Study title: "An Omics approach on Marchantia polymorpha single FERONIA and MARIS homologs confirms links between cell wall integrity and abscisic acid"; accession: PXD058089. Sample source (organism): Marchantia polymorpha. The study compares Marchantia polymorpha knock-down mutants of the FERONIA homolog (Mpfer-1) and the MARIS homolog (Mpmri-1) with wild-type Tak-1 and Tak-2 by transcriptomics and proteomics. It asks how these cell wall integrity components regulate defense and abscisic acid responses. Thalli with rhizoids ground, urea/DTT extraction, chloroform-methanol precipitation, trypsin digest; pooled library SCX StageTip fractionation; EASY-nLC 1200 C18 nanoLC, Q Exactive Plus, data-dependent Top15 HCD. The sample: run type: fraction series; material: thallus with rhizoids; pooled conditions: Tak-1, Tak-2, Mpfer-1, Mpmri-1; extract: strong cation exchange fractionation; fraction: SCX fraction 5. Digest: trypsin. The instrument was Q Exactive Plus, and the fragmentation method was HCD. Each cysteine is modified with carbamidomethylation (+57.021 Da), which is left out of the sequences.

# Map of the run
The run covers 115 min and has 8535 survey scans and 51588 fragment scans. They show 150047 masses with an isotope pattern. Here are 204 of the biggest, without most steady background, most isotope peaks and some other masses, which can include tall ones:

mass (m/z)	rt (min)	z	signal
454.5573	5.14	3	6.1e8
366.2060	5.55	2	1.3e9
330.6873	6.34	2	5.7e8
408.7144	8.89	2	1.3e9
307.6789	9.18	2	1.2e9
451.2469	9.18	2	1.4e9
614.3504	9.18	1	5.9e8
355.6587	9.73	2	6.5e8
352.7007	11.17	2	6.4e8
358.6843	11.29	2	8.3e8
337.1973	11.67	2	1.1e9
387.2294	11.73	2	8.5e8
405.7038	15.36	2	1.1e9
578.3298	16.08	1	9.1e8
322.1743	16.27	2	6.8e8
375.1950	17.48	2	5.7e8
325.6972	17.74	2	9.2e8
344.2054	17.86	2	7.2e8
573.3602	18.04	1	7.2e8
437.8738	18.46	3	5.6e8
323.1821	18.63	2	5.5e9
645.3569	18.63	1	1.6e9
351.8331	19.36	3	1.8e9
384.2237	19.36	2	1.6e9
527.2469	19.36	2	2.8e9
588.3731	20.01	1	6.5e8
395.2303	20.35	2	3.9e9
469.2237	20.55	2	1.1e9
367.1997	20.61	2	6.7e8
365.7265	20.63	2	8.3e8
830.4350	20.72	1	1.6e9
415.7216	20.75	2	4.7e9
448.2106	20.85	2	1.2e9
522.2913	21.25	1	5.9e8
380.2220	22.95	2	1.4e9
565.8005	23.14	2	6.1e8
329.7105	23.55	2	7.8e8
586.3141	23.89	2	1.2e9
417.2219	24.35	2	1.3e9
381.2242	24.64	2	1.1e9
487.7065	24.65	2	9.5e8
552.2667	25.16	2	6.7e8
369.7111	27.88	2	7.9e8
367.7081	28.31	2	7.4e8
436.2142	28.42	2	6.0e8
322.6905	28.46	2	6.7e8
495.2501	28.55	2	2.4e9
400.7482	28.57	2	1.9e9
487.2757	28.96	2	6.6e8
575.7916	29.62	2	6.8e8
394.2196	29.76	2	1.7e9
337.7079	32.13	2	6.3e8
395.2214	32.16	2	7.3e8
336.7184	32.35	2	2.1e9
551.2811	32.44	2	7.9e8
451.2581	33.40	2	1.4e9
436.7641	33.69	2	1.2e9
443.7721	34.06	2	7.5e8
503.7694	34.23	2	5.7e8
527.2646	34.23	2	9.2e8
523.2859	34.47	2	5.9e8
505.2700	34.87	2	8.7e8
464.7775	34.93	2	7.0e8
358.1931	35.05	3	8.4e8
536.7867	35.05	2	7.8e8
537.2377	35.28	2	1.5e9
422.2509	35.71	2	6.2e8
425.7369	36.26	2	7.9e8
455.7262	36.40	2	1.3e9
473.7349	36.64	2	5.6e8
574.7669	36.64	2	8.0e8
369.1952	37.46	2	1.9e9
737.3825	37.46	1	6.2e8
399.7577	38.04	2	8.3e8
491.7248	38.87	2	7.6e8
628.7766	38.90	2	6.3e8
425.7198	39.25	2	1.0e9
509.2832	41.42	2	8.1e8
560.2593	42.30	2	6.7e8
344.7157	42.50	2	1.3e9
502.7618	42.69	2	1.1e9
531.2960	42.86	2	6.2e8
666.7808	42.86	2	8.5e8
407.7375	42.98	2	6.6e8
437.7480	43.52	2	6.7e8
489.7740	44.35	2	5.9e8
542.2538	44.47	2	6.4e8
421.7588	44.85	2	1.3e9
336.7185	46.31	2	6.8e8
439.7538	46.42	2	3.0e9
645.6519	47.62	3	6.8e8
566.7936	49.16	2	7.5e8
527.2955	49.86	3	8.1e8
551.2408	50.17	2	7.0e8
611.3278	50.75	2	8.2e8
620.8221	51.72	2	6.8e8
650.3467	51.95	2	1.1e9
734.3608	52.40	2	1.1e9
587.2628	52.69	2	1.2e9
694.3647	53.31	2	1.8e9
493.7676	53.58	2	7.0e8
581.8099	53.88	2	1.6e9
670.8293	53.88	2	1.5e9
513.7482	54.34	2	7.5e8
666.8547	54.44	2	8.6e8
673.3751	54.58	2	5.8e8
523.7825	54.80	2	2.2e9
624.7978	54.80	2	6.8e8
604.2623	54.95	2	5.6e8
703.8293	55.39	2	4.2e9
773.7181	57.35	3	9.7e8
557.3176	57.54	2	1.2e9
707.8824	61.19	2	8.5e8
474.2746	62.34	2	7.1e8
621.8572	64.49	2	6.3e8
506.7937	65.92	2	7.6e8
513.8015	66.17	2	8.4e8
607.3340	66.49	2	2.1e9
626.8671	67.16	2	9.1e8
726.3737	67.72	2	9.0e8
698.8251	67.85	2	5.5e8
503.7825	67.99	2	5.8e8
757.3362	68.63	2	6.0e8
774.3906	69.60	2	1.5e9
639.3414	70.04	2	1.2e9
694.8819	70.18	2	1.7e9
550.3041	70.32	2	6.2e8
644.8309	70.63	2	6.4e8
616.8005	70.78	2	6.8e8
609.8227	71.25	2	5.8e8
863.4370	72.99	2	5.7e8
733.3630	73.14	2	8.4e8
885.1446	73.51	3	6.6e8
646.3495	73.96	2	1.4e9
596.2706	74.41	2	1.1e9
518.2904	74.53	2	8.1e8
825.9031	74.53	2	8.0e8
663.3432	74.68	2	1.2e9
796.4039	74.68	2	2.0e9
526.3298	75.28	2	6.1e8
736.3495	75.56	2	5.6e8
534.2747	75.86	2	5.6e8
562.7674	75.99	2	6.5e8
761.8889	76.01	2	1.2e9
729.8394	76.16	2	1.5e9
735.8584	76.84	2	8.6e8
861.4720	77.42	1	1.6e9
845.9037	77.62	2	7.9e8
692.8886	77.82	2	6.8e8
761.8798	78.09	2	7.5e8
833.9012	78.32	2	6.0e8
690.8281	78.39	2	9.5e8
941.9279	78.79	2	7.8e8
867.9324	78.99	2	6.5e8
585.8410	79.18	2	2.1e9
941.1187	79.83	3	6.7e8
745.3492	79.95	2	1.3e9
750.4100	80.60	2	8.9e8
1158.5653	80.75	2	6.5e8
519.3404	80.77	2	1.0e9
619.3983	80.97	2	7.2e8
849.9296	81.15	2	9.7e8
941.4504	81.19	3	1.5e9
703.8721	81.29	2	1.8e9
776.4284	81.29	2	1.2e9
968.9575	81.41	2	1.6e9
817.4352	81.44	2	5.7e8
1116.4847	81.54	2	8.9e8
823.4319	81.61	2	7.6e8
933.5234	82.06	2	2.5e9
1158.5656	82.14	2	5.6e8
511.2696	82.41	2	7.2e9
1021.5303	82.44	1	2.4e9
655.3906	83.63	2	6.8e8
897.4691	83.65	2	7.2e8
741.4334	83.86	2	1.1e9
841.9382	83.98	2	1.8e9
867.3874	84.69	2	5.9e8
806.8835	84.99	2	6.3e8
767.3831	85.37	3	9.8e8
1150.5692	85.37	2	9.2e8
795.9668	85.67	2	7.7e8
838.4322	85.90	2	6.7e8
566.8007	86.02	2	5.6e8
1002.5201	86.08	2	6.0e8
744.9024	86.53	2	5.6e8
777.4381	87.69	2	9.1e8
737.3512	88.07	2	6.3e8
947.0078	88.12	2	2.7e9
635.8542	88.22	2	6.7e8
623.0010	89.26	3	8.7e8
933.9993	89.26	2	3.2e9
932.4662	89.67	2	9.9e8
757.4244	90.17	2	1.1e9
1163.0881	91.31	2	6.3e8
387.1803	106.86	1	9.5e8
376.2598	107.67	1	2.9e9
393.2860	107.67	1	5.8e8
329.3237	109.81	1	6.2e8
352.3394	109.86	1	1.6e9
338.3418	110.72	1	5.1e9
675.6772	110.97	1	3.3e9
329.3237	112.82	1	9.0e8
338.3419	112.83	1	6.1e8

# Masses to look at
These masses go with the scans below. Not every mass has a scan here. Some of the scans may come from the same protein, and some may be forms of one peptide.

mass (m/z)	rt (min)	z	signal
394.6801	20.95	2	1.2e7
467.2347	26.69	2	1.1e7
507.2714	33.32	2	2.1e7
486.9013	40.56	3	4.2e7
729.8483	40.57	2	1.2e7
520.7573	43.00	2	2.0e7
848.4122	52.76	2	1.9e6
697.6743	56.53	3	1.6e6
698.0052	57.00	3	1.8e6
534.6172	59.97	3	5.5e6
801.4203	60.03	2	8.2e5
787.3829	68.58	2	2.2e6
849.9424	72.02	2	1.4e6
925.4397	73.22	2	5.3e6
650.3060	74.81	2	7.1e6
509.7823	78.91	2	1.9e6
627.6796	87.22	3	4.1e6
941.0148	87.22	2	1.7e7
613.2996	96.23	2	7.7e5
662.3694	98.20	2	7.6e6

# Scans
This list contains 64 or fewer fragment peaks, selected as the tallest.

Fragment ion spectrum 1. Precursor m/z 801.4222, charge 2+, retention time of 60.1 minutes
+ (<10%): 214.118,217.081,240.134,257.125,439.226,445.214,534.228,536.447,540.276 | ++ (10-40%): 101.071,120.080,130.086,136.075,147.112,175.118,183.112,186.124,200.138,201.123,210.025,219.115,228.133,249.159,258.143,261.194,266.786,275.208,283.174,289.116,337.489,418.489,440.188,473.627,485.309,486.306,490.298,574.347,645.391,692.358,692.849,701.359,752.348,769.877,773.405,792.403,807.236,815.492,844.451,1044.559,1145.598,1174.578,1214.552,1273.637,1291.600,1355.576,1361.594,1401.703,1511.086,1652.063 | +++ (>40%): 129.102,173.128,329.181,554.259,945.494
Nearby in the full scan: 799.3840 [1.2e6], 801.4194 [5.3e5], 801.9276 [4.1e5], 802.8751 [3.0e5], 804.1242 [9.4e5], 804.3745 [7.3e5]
First choice: TVQVDEDAVAADLKK
Match confidence: high
Protein: Protein kinase domain-containing protein (Mp_3g05350, A0AAF6AXN6)
Annotation: y1 +K at 147.112, y2 +K at 275.208, y5 +ADL at 574.347, y6 +A at 645.391, y8 +AV at 815.492, y11 +DED at 1174.578, y13 +QV at 1401.703, y13²⁺ at 701.359, b2 +TV at 201.123, b3 +Q at 329.181, b12 at 1214.552, y1-H2O at 129.102, y1-NH3 at 130.086, y4-H2O at 485.309, y13-H2O²⁺ at 692.358, y13-NH3²⁺ at 692.849, b2-H2O at 183.112, a2 at 173.128, p-H2O²⁺ at 792.403, immonium Q at 101.071

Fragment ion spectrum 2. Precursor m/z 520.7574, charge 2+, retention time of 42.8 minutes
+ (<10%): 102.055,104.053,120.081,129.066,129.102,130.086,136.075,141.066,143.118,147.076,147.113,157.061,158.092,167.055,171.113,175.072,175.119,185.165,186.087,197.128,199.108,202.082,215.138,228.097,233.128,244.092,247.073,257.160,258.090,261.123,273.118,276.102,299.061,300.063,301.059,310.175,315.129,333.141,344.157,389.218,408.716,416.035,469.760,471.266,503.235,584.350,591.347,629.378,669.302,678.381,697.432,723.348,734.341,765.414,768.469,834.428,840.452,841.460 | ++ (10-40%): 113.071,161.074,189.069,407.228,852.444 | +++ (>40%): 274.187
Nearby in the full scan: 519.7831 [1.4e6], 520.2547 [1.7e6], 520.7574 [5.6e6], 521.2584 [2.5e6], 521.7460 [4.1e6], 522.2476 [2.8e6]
First choice: GMSSSALPYK
Match confidence: high
Protein: Small ribosomal subunit protein uS15 N-terminal domain-containing protein (AXG93_2482s1030, A0A176VEU4)
Annotation: y1 +K at 147.113, y2 +Y at 310.175, y3 +P at 407.228, y5 +AL at 591.347, y6 +S at 678.381, y7 +S at 765.414, y8 +S at 852.444, b2 +GM at 189.069, b3 +S at 276.102, y1-H2O at 129.102, y1-NH3 at 130.086, y3-H2O at 389.218, y8-H2O at 834.428, b3-H2O at 258.090, a2 at 161.074, int SSSA at 333.141, immonium M at 104.053, immonium Y at 136.075

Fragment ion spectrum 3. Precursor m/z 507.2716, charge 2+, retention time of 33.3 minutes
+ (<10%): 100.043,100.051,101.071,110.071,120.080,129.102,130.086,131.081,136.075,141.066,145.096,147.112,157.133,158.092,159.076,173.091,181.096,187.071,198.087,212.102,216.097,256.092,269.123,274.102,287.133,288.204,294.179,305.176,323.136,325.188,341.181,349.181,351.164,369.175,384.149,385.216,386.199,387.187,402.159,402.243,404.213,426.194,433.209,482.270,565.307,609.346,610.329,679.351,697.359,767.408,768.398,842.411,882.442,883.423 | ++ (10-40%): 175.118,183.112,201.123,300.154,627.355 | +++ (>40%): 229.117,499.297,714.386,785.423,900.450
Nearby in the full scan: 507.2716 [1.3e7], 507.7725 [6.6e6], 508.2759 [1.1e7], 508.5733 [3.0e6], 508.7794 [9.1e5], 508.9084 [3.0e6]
First choice: IDASQPNLR
Match confidence: high
Protein: MOSC domain-containing protein (Mp_4g08920, A0AAF6B7X2)
Annotation: y1 +R at 175.118, y2 +L at 288.204, y3 +N at 402.243, y4 +P at 499.297, y5 +Q at 627.355, y6 +S at 714.386, y7 +A at 785.423, y8 +D at 900.450, b2 +ID at 229.117, b3 +A at 300.154, b4 +S at 387.187, y1-NH3 at 158.092, y3-NH3 at 385.216, y4-NH3 at 482.270, y5-NH3 at 610.329, y6-NH3 at 697.359, y6-NH3²⁺ at 349.181, y7-H2O at 767.408, y7-NH3 at 768.398, y8-H2O at 882.442, y8-NH3 at 883.423, b4-H2O at 369.175, a2 at 201.123, int AS-CO at 131.081, int AS-H2O at 141.066, int AS at 159.076, int DA at 187.071, int SQ-H2O at 198.087, int PN at 212.102, int SQ at 216.097, int DAS-H2O at 256.092, int ASQ-H2O at 269.123, int DAS at 274.102, int ASQ at 287.133, int PNL at 325.188, int DASQ at 402.159, immonium Q at 101.071

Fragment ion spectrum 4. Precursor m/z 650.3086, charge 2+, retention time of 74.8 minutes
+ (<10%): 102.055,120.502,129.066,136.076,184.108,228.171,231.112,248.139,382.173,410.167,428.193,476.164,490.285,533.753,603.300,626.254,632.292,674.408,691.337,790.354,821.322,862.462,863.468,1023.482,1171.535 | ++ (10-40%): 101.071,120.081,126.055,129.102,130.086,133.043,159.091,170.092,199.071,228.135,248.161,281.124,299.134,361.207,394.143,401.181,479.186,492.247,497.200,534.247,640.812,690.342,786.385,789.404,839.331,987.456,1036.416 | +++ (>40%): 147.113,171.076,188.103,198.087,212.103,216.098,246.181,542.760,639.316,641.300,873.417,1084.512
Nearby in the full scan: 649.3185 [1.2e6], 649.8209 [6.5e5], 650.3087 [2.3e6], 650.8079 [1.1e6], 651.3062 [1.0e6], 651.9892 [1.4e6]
First choice: QSPNSFFMDVK
Match confidence: high
Protein: 40S ribosomal protein S27 (Mp_5g09510, A0AAF6BGL9)
Annotation: y1 +K at 147.113, y2 +V at 246.181, y3 +D at 361.207, y4 +M at 492.247, y5 +F at 639.316, y6 +F at 786.385, y7 +S at 873.417, y8 +N at 987.456, y9 +P at 1084.512, y9²⁺ at 542.760, y10 +S at 1171.535, b2 +QS at 216.098, y1-H2O at 129.102, y1-NH3 at 130.086, y2-H2O at 228.171, y9-H2O²⁺ at 533.753, y9-NH3²⁺ at 534.247, b2-H2O at 198.087, b2-NH3 at 199.071, b4-NH3 at 410.167, b5-NH3 at 497.200, b7-H2O at 790.354, b9-H2O at 1036.416, a1 at 101.071, a2 at 188.103, p-H2O²⁺ at 641.300, int PN-CO at 184.108, int PN at 212.103, int SPN-H2O at 281.124, int SPN at 299.134, int SFF at 382.173, int FMD at 394.143, immonium F at 120.081

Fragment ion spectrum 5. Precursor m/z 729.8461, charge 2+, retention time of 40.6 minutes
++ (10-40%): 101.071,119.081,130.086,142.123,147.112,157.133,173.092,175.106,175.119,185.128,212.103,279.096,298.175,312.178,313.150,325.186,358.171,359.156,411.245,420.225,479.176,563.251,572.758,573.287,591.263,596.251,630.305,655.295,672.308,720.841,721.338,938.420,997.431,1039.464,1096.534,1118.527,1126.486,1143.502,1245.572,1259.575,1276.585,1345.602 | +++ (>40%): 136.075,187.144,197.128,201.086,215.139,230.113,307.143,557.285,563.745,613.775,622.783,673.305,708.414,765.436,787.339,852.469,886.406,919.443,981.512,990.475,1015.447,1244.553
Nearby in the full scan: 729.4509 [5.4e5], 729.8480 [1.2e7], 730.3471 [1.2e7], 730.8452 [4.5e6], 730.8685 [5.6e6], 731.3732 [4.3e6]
First choice: ITTQEVDDHICK
Match confidence: high
Protein: Small ribosomal subunit protein uS15 N-terminal domain-containing protein (AXG93_2482s1030, A0A176VEU4)
Annotation: y1 +K at 147.112, y2 +C at 307.143, y3 +I at 420.225, y4 +H at 557.285, y5 +D at 672.308, y6 +D at 787.339, y7 +V at 886.406, y8 +E at 1015.447, y9 +Q at 1143.502, y10 +T at 1244.553, y10²⁺ at 622.783, y11 +T at 1345.602, y11²⁺ at 673.305, b2 +IT at 215.139, b5 +TQE at 573.287, b9 at 1039.464, y1-NH3 at 130.086, y8-H2O at 997.431, y9-NH3 at 1126.486, y9-H2O²⁺ at 563.251, y9-NH3²⁺ at 563.745, y10-H2O²⁺ at 613.775, b2-H2O at 197.128, b3-H2O at 298.175, a2 at 187.144, p-H2O²⁺ at 720.841, p-NH3²⁺ at 721.338, int TQ-H2O at 212.103, int TQ at 230.113, int TQE at 359.156, immonium Q at 101.071

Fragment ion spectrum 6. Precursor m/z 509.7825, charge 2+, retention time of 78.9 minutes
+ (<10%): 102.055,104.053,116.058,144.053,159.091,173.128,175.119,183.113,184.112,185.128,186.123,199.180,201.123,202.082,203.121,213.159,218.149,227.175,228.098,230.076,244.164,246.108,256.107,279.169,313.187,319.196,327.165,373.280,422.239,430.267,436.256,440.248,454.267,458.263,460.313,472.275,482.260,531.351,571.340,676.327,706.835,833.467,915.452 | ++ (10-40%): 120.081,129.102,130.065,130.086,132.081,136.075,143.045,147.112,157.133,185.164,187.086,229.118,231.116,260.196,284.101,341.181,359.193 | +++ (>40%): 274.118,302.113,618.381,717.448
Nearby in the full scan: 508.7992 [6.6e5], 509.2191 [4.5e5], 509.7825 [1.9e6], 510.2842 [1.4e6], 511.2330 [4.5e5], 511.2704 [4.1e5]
First choice: DWVSASLIK
Match confidence: high
Protein: Uncharacterized protein (Mp_4g09080, A0AAF6B7Y9)
Annotation: y1 +K at 147.112, y2 +I at 260.196, y3 +L at 373.280, y4 +S at 460.313, y5 +A at 531.351, y6 +S at 618.381, y7 +V at 717.448, b2 +DW at 302.113, y1-H2O at 129.102, y1-NH3 at 130.086, b2-H2O at 284.101, a2 at 274.118, int SL-CO at 173.128, int SL-H2O at 183.113, int LI-CO at 199.180, int SL at 201.123, int LI at 227.175, int SAS-H2O at 228.098, int SAS at 246.108, int SASL at 359.193, immonium W at 159.091

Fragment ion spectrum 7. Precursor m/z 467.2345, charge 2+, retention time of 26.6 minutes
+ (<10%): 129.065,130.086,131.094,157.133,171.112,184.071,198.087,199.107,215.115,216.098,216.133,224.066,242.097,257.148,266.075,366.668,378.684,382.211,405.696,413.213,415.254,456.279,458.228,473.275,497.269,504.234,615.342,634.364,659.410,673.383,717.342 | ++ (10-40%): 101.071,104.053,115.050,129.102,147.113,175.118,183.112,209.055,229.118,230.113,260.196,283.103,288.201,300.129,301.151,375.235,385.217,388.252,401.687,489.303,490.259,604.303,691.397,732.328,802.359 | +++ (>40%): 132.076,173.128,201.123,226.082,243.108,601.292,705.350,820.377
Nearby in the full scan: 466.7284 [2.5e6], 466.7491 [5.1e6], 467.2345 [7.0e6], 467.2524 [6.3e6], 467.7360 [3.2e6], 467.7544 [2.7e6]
First choice: LDTNDSLR
Match confidence: high
Protein: Trafficking protein particle complex subunit (AXG93_684s1210, A0A176W8W5)
Annotation: y1 +R at 175.118, y2 +L at 288.201, y3 +S at 375.235, y4 +D at 490.259, y5 +N at 604.303, y6 +T at 705.350, y7 +D at 820.377, b2 +LD at 229.118, y7-H2O at 802.359, y7-H2O²⁺ at 401.687, a2 at 201.123, p-H2O²⁺ at 458.228

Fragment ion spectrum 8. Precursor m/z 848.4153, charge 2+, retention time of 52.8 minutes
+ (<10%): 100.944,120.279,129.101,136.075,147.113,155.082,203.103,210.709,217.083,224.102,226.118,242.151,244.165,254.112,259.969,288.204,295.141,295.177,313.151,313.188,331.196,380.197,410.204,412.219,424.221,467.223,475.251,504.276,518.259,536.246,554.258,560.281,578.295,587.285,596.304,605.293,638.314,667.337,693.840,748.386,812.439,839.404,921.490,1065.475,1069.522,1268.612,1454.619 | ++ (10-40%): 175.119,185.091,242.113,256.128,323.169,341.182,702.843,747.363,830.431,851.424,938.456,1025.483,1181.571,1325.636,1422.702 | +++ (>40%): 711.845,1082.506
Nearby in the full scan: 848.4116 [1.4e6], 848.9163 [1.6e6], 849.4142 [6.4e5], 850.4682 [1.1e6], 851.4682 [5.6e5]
First choice: TTAPGSVGSSPSYSELR
Match confidence: high
Protein: Protein kinase domain-containing protein (Mp_3g05350, A0AAF6AXN6)
Annotation: y1 +R at 175.119, y2 +L at 288.204, y4 +SE at 504.276, y5 +Y at 667.337, y7 +PS at 851.424, y8 +S at 938.456, y9 +S at 1025.483, y10 +G at 1082.506, y11 +V at 1181.571, y12 +S at 1268.612, y13 +G at 1325.636, y14 +P at 1422.702, y14²⁺ at 711.845, y15²⁺ +A at 747.363, b2 +TT at 203.103, y10-NH3 at 1065.475, y14-H2O²⁺ at 702.843, b2-H2O at 185.091, b3-H2O at 256.128, b5-H2O at 410.204, b7-H2O at 596.304, p-H2O²⁺ at 839.404, int PG at 155.082, int SE at 217.083, int PGS-H2O at 224.102, int APG at 226.118, int PGS at 242.113, int APGS at 313.151, int PGSV at 341.182, immonium Y at 136.075

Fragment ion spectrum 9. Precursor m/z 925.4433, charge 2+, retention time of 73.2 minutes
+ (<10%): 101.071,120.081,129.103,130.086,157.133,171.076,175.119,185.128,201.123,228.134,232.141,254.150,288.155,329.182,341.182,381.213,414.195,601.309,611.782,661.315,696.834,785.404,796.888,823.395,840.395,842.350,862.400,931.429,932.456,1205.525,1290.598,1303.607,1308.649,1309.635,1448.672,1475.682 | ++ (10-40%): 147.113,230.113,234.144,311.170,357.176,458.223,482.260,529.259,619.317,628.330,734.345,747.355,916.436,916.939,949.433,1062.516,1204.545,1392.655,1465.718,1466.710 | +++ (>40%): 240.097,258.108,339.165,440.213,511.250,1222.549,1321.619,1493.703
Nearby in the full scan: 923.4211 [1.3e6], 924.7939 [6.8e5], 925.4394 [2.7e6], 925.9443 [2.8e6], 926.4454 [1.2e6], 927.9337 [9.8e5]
First choice: [+42.0106]-GASVTAVCLSQDHTFSK
Match confidence: high
Protein: MOSC domain-containing protein (Mp_4g08920, A0AAF6B7X2)
Annotation: y1 +K at 147.113, y2 +S at 234.144, y3 +F at 381.213, y4 +T at 482.260, y5 +H at 619.317, y6 +D at 734.345, y7 +Q at 862.400, y8 +S at 949.433, y9 +L at 1062.516, y10 +C at 1222.549, y10²⁺ at 611.782, y11 +V at 1321.619, y11²⁺ at 661.315, y12 +A at 1392.655, y12²⁺ at 696.834, y13 +T at 1493.703, y13²⁺ at 747.355, y14²⁺ +V at 796.888, b2 +[+42.0106]-GA at 171.076, b3 +S at 258.108, b4 +V at 357.176, b5 +T at 458.223, b6 +A at 529.259, b7 +V at 628.330, y1-H2O at 129.103, y1-NH3 at 130.086, y5-H2O at 601.309, y8-H2O at 931.429, y10-H2O at 1204.545, y10-NH3 at 1205.525, y11-H2O at 1303.607, y13-H2O at 1475.682, b3-H2O at 240.097, b4-H2O at 339.165, b5-H2O at 440.213, b6-H2O at 511.250, a3 at 230.113, a4 at 329.182, p-H2O²⁺ at 916.436, int VT at 201.123, int SVT at 288.155, immonium Q at 101.071, immonium F at 120.081, p-H2O²⁺ iso1 at 916.939

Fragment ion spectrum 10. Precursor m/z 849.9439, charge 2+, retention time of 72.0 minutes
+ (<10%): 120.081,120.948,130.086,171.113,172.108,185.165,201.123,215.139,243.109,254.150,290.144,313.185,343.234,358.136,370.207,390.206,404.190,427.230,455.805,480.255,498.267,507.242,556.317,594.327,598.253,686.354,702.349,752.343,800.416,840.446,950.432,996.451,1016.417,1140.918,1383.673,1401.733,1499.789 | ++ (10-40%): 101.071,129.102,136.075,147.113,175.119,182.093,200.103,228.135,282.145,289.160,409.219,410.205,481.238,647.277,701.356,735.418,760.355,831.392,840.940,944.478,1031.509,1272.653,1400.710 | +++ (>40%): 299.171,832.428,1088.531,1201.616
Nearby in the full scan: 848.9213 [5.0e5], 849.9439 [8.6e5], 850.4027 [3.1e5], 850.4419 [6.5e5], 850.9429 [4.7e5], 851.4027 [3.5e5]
First choice: QAVQALGSIAINEDNR
Match confidence: high
Protein: Uncharacterized protein (Mp_4g09080, A0AAF6B7Y9)
Annotation: y1 +R at 175.119, y2 +N at 289.160, y3 +D at 404.190, y5 +NE at 647.277, y6 +I at 760.355, y7 +A at 831.392, y8 +I at 944.478, y9 +S at 1031.509, y10 +G at 1088.531, y11 +L at 1201.616, y12 +A at 1272.653, y13 +Q at 1400.710, y14 +V at 1499.789, b2 +QA at 200.103, b3 +V at 299.171, b4 +Q at 427.230, b5 +A at 498.267, y13-NH3 at 1383.673, b2-H2O at 182.093, b3-NH3 at 282.145, b4-H2O at 409.219, b4-NH3 at 410.205, b5-H2O at 480.255, b5-NH3 at 481.238, b6-NH3 at 594.327, a1 at 101.071, a2 at 172.108, p-H2O²⁺ at 840.940, int AV at 171.113, int SI at 201.123, int VQ at 228.135, int QAL at 313.185, int AVQA at 370.207

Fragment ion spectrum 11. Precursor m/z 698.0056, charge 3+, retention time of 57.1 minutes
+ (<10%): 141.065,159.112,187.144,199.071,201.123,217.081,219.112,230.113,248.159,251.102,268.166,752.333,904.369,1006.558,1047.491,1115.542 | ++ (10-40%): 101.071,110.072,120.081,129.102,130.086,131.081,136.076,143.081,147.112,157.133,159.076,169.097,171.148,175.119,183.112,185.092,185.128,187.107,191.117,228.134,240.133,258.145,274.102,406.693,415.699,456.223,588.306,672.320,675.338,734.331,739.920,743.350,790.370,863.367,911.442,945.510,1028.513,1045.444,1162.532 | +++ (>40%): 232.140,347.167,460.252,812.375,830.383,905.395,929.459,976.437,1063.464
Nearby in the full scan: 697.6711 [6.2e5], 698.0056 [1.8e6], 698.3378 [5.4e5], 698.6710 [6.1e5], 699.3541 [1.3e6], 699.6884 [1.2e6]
First choice: KEEEGVASVVSADDSQLN[+0.9840]GR as its M+1 isotope
Match confidence: fairly high
Protein: THO complex subunit 1 (Mp_3g00800, A0AAF6AW05)
Annotation: y1 +R at 175.119, y2 +G at 232.140, y3 +N[+0.9840] at 347.167, y4 +L at 460.252, y5 +Q at 588.306, y6 +S at 675.338, y7 +D at 790.370, y8 +D at 905.395, y9 +A at 976.437, y10 +S at 1063.464, y11 +V at 1162.532, b2 +KE at 258.145, b6 at 672.320, b7 +A at 743.350, b8 +S at 830.383, b8²⁺ at 415.699, b9 +V at 929.459, b10 +V at 1028.513, b11 +S at 1115.542, b15²⁺ at 752.333, y10-H2O at 1045.444, b2-H2O at 240.133, b3-H2O²⁺ at 185.092, b8-H2O at 812.375, b8-H2O²⁺ at 406.693, b9-H2O at 911.442, b9-H2O²⁺ at 456.223, int AS-CO at 131.081, int AS-H2O at 141.065, int AS at 159.076, int SV-CO at 159.112, int SV-H2O at 169.097, int SV at 187.107, int GVA at 228.134, int SAD at 274.102, immonium Q at 101.071

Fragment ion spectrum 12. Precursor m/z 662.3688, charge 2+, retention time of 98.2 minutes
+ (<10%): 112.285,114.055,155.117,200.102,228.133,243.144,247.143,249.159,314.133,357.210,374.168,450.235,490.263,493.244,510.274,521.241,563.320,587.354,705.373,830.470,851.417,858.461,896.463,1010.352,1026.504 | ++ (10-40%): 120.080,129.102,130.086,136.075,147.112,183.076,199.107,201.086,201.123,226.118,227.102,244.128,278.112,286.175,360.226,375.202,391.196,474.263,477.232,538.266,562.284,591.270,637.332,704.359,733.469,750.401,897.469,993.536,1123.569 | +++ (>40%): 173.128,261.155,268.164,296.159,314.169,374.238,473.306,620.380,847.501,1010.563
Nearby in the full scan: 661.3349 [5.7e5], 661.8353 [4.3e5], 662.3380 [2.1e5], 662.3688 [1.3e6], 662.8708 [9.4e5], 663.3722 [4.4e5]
First choice: [+42.0106]-ASIYNLFVINK
Match confidence: high
Protein: Trafficking protein particle complex subunit (AXG93_684s1210, A0A176W8W5)
Annotation: y1 +K at 147.112, y2 +N at 261.155, y3 +I at 374.238, y4 +V at 473.306, y5 +F at 620.380, y7 +NL at 847.501, y8 +Y at 1010.563, b1 +[+42.0106]-A at 114.055, b2 +S at 201.086, b3 +I at 314.169, b4 +Y at 477.232, b5 +N at 591.270, b6 +L at 704.359, y1-H2O at 129.102, y1-NH3 at 130.086, y2-H2O at 243.144, y2-NH3 at 244.128, y3-NH3 at 357.210, y7-NH3 at 830.470, y8-NH3 at 993.536, b2-H2O at 183.076, b3-H2O at 296.159, a3 at 286.175, int SI-CO at 173.128, int SI at 201.123, int NL at 228.133, int FV at 247.143, int YN at 278.112, int LFV at 360.226, int NLF at 375.202, int IYN at 391.196, int YNLF at 538.266, immonium F at 120.080, immonium Y at 136.075

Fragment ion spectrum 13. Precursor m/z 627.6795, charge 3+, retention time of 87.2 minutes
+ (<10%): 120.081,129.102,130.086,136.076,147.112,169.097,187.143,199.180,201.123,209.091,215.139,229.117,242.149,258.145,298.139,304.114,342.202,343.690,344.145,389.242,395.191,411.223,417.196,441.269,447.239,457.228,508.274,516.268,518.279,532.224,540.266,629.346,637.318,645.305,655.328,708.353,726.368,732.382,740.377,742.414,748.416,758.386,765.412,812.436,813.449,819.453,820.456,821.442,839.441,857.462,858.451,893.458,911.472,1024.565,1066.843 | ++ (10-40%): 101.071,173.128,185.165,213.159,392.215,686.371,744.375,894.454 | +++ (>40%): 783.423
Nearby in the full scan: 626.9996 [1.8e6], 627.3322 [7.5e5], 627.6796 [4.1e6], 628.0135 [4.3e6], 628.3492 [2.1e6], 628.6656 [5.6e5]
First choice: VLSTDIDLLQPPAELEK
Match confidence: high
Protein: 40S ribosomal protein S27 (Mp_5g09510, A0AAF6BGL9)
Annotation: y1 +K at 147.112, y3 +LE at 389.242, y4 +E at 518.279, y6 +PA at 686.371, y6²⁺ at 343.690, y7 +P at 783.423, y7²⁺ at 392.215, y8 +Q at 911.472, y9 +L at 1024.565, b2 +VL at 213.159, b5 +STD at 516.268, b6 +I at 629.346, b7 +D at 744.375, b8 +L at 857.462, y1-H2O at 129.102, y1-NH3 at 130.086, y2-H2O at 258.145, y7-H2O at 765.412, y8-H2O at 893.458, y8-NH3 at 894.454, y8-H2O²⁺ at 447.239, y13-NH3²⁺ at 732.382, b7-H2O at 726.368, b8-H2O at 839.441, a2 at 185.165, int PA at 169.097, int LS-CO at 173.128, int LS at 201.123, int DI at 229.117, int LQ at 242.149, int PAE at 298.139, int STD at 304.114, int IDL at 342.202, int DID at 344.145, int PPAE at 395.191, int PAEL at 411.223, int LSTD at 417.196, int DIDL at 457.228, int PPAEL at 508.274, int PAELE at 540.266, int PPAELE at 637.318, immonium Q at 101.071

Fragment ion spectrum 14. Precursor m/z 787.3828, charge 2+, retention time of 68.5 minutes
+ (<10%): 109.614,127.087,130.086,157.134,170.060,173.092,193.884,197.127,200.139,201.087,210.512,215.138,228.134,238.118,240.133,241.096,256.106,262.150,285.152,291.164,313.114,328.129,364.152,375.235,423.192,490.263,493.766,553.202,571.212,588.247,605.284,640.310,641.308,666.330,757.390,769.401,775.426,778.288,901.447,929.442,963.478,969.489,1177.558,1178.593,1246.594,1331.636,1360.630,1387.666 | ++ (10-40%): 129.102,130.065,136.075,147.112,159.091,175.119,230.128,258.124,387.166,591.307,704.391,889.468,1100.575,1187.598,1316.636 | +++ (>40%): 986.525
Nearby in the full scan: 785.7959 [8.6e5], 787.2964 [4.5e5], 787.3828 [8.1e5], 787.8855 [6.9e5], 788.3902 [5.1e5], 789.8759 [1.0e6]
First choice: WAESNPNALTDISR
Match confidence: high
Protein: THO complex subunit 1 (Mp_3g00800, A0AAF6AW05)
Annotation: y1 +R at 175.119, y2 +S at 262.150, y3 +I at 375.235, y4 +D at 490.263, y5 +T at 591.307, y6 +L at 704.391, y7 +A at 775.426, y8 +N at 889.468, y9 +P at 986.525, y9²⁺ at 493.766, y10 +N at 1100.575, y11 +S at 1187.598, y12 +E at 1316.636, y13 +A at 1387.666, b2 +WA at 258.124, b3 +E at 387.166, b5 +SN at 588.247, y9-NH3 at 969.489, b5-NH3 at 571.212, a2 at 230.128, int AE-CO at 173.092, int LT-H2O at 197.127, int AE at 201.087, int LT at 215.138, immonium W at 159.091

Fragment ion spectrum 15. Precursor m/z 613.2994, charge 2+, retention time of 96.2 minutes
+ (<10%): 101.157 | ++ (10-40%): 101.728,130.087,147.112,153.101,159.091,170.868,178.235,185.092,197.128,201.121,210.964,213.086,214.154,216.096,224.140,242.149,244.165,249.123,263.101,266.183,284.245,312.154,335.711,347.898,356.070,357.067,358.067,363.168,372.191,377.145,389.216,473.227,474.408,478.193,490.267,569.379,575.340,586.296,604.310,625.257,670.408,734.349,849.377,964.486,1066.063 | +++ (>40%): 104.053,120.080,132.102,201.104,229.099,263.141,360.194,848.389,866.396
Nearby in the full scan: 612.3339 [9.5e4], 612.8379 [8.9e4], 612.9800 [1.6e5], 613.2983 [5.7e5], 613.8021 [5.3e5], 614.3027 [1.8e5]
First choice: QLFTNFDPML
Match confidence: high
Protein: C3H1-type domain-containing protein (Mp_7g14310, A0AAF6BZH8)
Annotation: y1 +L at 132.102, y2 +M at 263.141, y3 +P at 360.194, b2 +QL at 242.149, b3 +F at 389.216, b4 +T at 490.267, b5 +N at 604.310, b7 +FD at 866.396, b2-H2O at 224.140, b3-NH3 at 372.191, b5-H2O at 586.296, b6-NH3 at 734.349, b7-H2O at 848.389, b7-NH3 at 849.377, a2 at 214.154, int DP-CO at 185.092, int PM-CO at 201.104, int DP at 213.086, int TN at 216.096, int PM at 229.099, int FT at 249.123, int FD at 263.101, int FTN at 363.168, int NFD at 377.145, int TNFD at 478.193, immonium M at 104.053, immonium F at 120.080

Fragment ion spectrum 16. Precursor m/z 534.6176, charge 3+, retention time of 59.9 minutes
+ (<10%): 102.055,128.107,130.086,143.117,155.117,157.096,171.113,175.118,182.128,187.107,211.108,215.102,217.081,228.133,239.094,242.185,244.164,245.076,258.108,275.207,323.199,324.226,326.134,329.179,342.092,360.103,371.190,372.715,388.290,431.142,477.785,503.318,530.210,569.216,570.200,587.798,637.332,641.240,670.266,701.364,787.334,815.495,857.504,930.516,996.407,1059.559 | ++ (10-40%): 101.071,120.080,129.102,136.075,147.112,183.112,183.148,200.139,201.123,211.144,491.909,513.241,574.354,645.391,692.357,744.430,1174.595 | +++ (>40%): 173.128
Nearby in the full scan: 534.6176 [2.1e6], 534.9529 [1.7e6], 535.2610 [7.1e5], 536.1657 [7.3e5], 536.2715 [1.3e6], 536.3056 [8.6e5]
The same neutral mass as scan 1, at another charge and at about the same time. Shared peaks include that scan's b3, y1, y2, y5, y6, y8, y11 and y13²⁺.
First choice: TVQVDEDAVAADLKK
Match confidence: high
Protein: Protein kinase domain-containing protein (Mp_3g05350, A0AAF6AXN6)
Annotation: y1 +K at 147.112, y2 +K at 275.207, y3 +L at 388.290, y4 +D at 503.318, y5 +A at 574.354, y6 +A at 645.391, y6²⁺ at 323.199, y8 +AV at 815.495, y9 +D at 930.516, y10 +E at 1059.559, y11 +D at 1174.595, y11²⁺ at 587.798, y12²⁺ +V at 637.332, y13²⁺ +Q at 701.364, b2 +TV at 201.123, b3 +Q at 329.179, b7 at 787.334, y1-H2O at 129.102, y1-NH3 at 130.086, y13-H2O²⁺ at 692.357, b2-H2O at 183.112, a2 at 173.128, int AV-CO at 143.117, int AV at 171.113, int VD-CO at 187.107, int VQ-CO at 200.139, int VD at 215.102, int DE-CO at 217.081, int VQ at 228.133, int LK at 242.185, int DE at 245.076, int AAD at 258.108, int DED-H2O at 342.092, int DED at 360.103, int AADL at 371.190, int DEDA at 431.142, immonium Q at 101.071, immonium E at 102.055

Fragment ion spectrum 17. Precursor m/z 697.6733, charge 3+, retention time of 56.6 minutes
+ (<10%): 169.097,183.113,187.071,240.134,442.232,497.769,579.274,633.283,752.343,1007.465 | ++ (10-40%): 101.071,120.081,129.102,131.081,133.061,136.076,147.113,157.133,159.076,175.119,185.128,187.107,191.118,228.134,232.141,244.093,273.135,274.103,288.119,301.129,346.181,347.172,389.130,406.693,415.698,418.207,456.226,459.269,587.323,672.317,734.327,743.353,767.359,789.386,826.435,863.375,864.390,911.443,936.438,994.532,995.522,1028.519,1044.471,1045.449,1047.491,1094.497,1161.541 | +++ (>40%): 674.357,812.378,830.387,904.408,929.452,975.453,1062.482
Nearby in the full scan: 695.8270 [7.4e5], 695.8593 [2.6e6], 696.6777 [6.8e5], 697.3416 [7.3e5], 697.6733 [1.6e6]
First choice: KEEEGVASVVSADDSQLNGR as its M+1 isotope
Match confidence: high
Protein: THO complex subunit 1 (Mp_3g00800, A0AAF6AW05)
Annotation: y1 +R at 175.119, y2 +G at 232.141, y3 +N at 346.181, y4 +L at 459.269, y5 +Q at 587.323, y6 +S at 674.357, y7 +D at 789.386, y8 +D at 904.408, y9 +A at 975.453, y10 +S at 1062.482, y11 +V at 1161.541, b6 at 672.317, b7 +A at 743.353, b8 +S at 830.387, b8²⁺ at 415.698, b9 +V at 929.452, b10 +V at 1028.519, b15²⁺ at 752.343, y10-H2O at 1044.471, y10-NH3 at 1045.449, b2-H2O at 240.134, b8-H2O at 812.378, b8-H2O²⁺ at 406.693, b9-H2O at 911.443, b9-H2O²⁺ at 456.226, b17-NH3²⁺ at 864.390, int AS-CO at 131.081, int AS at 159.076, int SV-H2O at 169.097, int EG at 187.071, int SV at 187.107, int LN at 228.134, int SAD at 274.103, int SADD at 389.130, immonium Q at 101.071

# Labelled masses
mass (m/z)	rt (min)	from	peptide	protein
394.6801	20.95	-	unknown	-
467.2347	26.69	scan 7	LDTNDSLR	Trafficking protein particle complex subunit (A0A176W8W5)
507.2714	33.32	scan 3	IDASQPNLR	MOSC domain-containing protein (A0AAF6B7X2)
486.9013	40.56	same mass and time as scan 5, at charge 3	ITTQEVDDHICK	Small ribosomal subunit protein uS15 N-terminal domain-containing protein (A0A176VEU4)
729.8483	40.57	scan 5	ITTQEVDDHICK	Small ribosomal subunit protein uS15 N-terminal domain-containing protein (A0A176VEU4)
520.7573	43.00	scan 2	GMSSSALPYK	Small ribosomal subunit protein uS15 N-terminal domain-containing protein (A0A176VEU4)
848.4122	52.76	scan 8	TTAPGSVGSSPSYSELR	Protein kinase domain-containing protein (A0AAF6AXN6)
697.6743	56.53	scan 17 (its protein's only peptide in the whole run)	KEEEGVASVVSADDSQLNGR as its M+1 isotope	THO complex subunit 1 (A0AAF6AW05) (rests on one peptide)
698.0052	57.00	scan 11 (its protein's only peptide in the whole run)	KEEEGVASVVSADDSQLN[+0.9840]GR as its M+1 isotope	THO complex subunit 1 (A0AAF6AW05) (rests on one peptide)
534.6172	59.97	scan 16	TVQVDEDAVAADLKK	Protein kinase domain-containing protein (A0AAF6AXN6)
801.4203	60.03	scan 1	TVQVDEDAVAADLKK	Protein kinase domain-containing protein (A0AAF6AXN6)
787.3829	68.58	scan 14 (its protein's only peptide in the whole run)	WAESNPNALTDISR	THO complex subunit 1 (A0AAF6AW05) (rests on one peptide)
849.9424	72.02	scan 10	QAVQALGSIAINEDNR	Uncharacterized protein (A0AAF6B7Y9)
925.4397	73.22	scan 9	[+42.0106]-GASVTAVCLSQDHTFSK	MOSC domain-containing protein (A0AAF6B7X2)
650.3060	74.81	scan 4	QSPNSFFMDVK	40S ribosomal protein S27 (A0AAF6BGL9)
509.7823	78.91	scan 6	DWVSASLIK	Uncharacterized protein (A0AAF6B7Y9)
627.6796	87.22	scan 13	VLSTDIDLLQPPAELEK	40S ribosomal protein S27 (A0AAF6BGL9)
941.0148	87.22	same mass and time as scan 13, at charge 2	VLSTDIDLLQPPAELEK	40S ribosomal protein S27 (A0AAF6BGL9)
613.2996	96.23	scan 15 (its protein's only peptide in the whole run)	QLFTNFDPML	C3H1-type domain-containing protein (A0AAF6BZH8) (rests on one peptide)
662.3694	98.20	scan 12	[+42.0106]-ASIYNLFVINK	Trafficking protein particle complex subunit (A0A176W8W5)

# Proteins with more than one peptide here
- Scans 1, 8 and 16: 2 peptides of Protein kinase domain-containing protein (Mp_3g05350, A0AAF6AXN6). These scans cover residues 589-603 and 649-665 of its 899 residues.
- Scans 2 and 5: 2 peptides of Small ribosomal subunit protein uS15 N-terminal domain-containing protein (AXG93_2482s1030, A0A176VEU4). These scans cover residues 135-144 and 153-164 of its 265 residues.
- Scans 3 and 9: 2 peptides of MOSC domain-containing protein (Mp_4g08920, A0AAF6B7X2). These scans cover residues 2-18 and 50-58 of its 180 residues.
- Scans 4 and 13: 2 peptides of 40S ribosomal protein S27 (Mp_5g09510, A0AAF6BGL9). These scans cover residues 2-18 and 28-38 of its 86 residues.
- Scans 6 and 10: 2 peptides of Uncharacterized protein (Mp_4g09080, A0AAF6B7Y9). These scans cover residues 460-475 and 727-735 of its 874 residues.
- Scans 7 and 12: 2 peptides of Trafficking protein particle complex subunit (AXG93_684s1210, A0A176W8W5). These scans cover residues 75-85 and 101-108 of its 214 residues.
- Scans 11, 14 and 17: 2 peptides of THO complex subunit 1 (Mp_3g00800, A0AAF6AW05). These scans cover residues 501-514 and 605-624 of its 710 residues.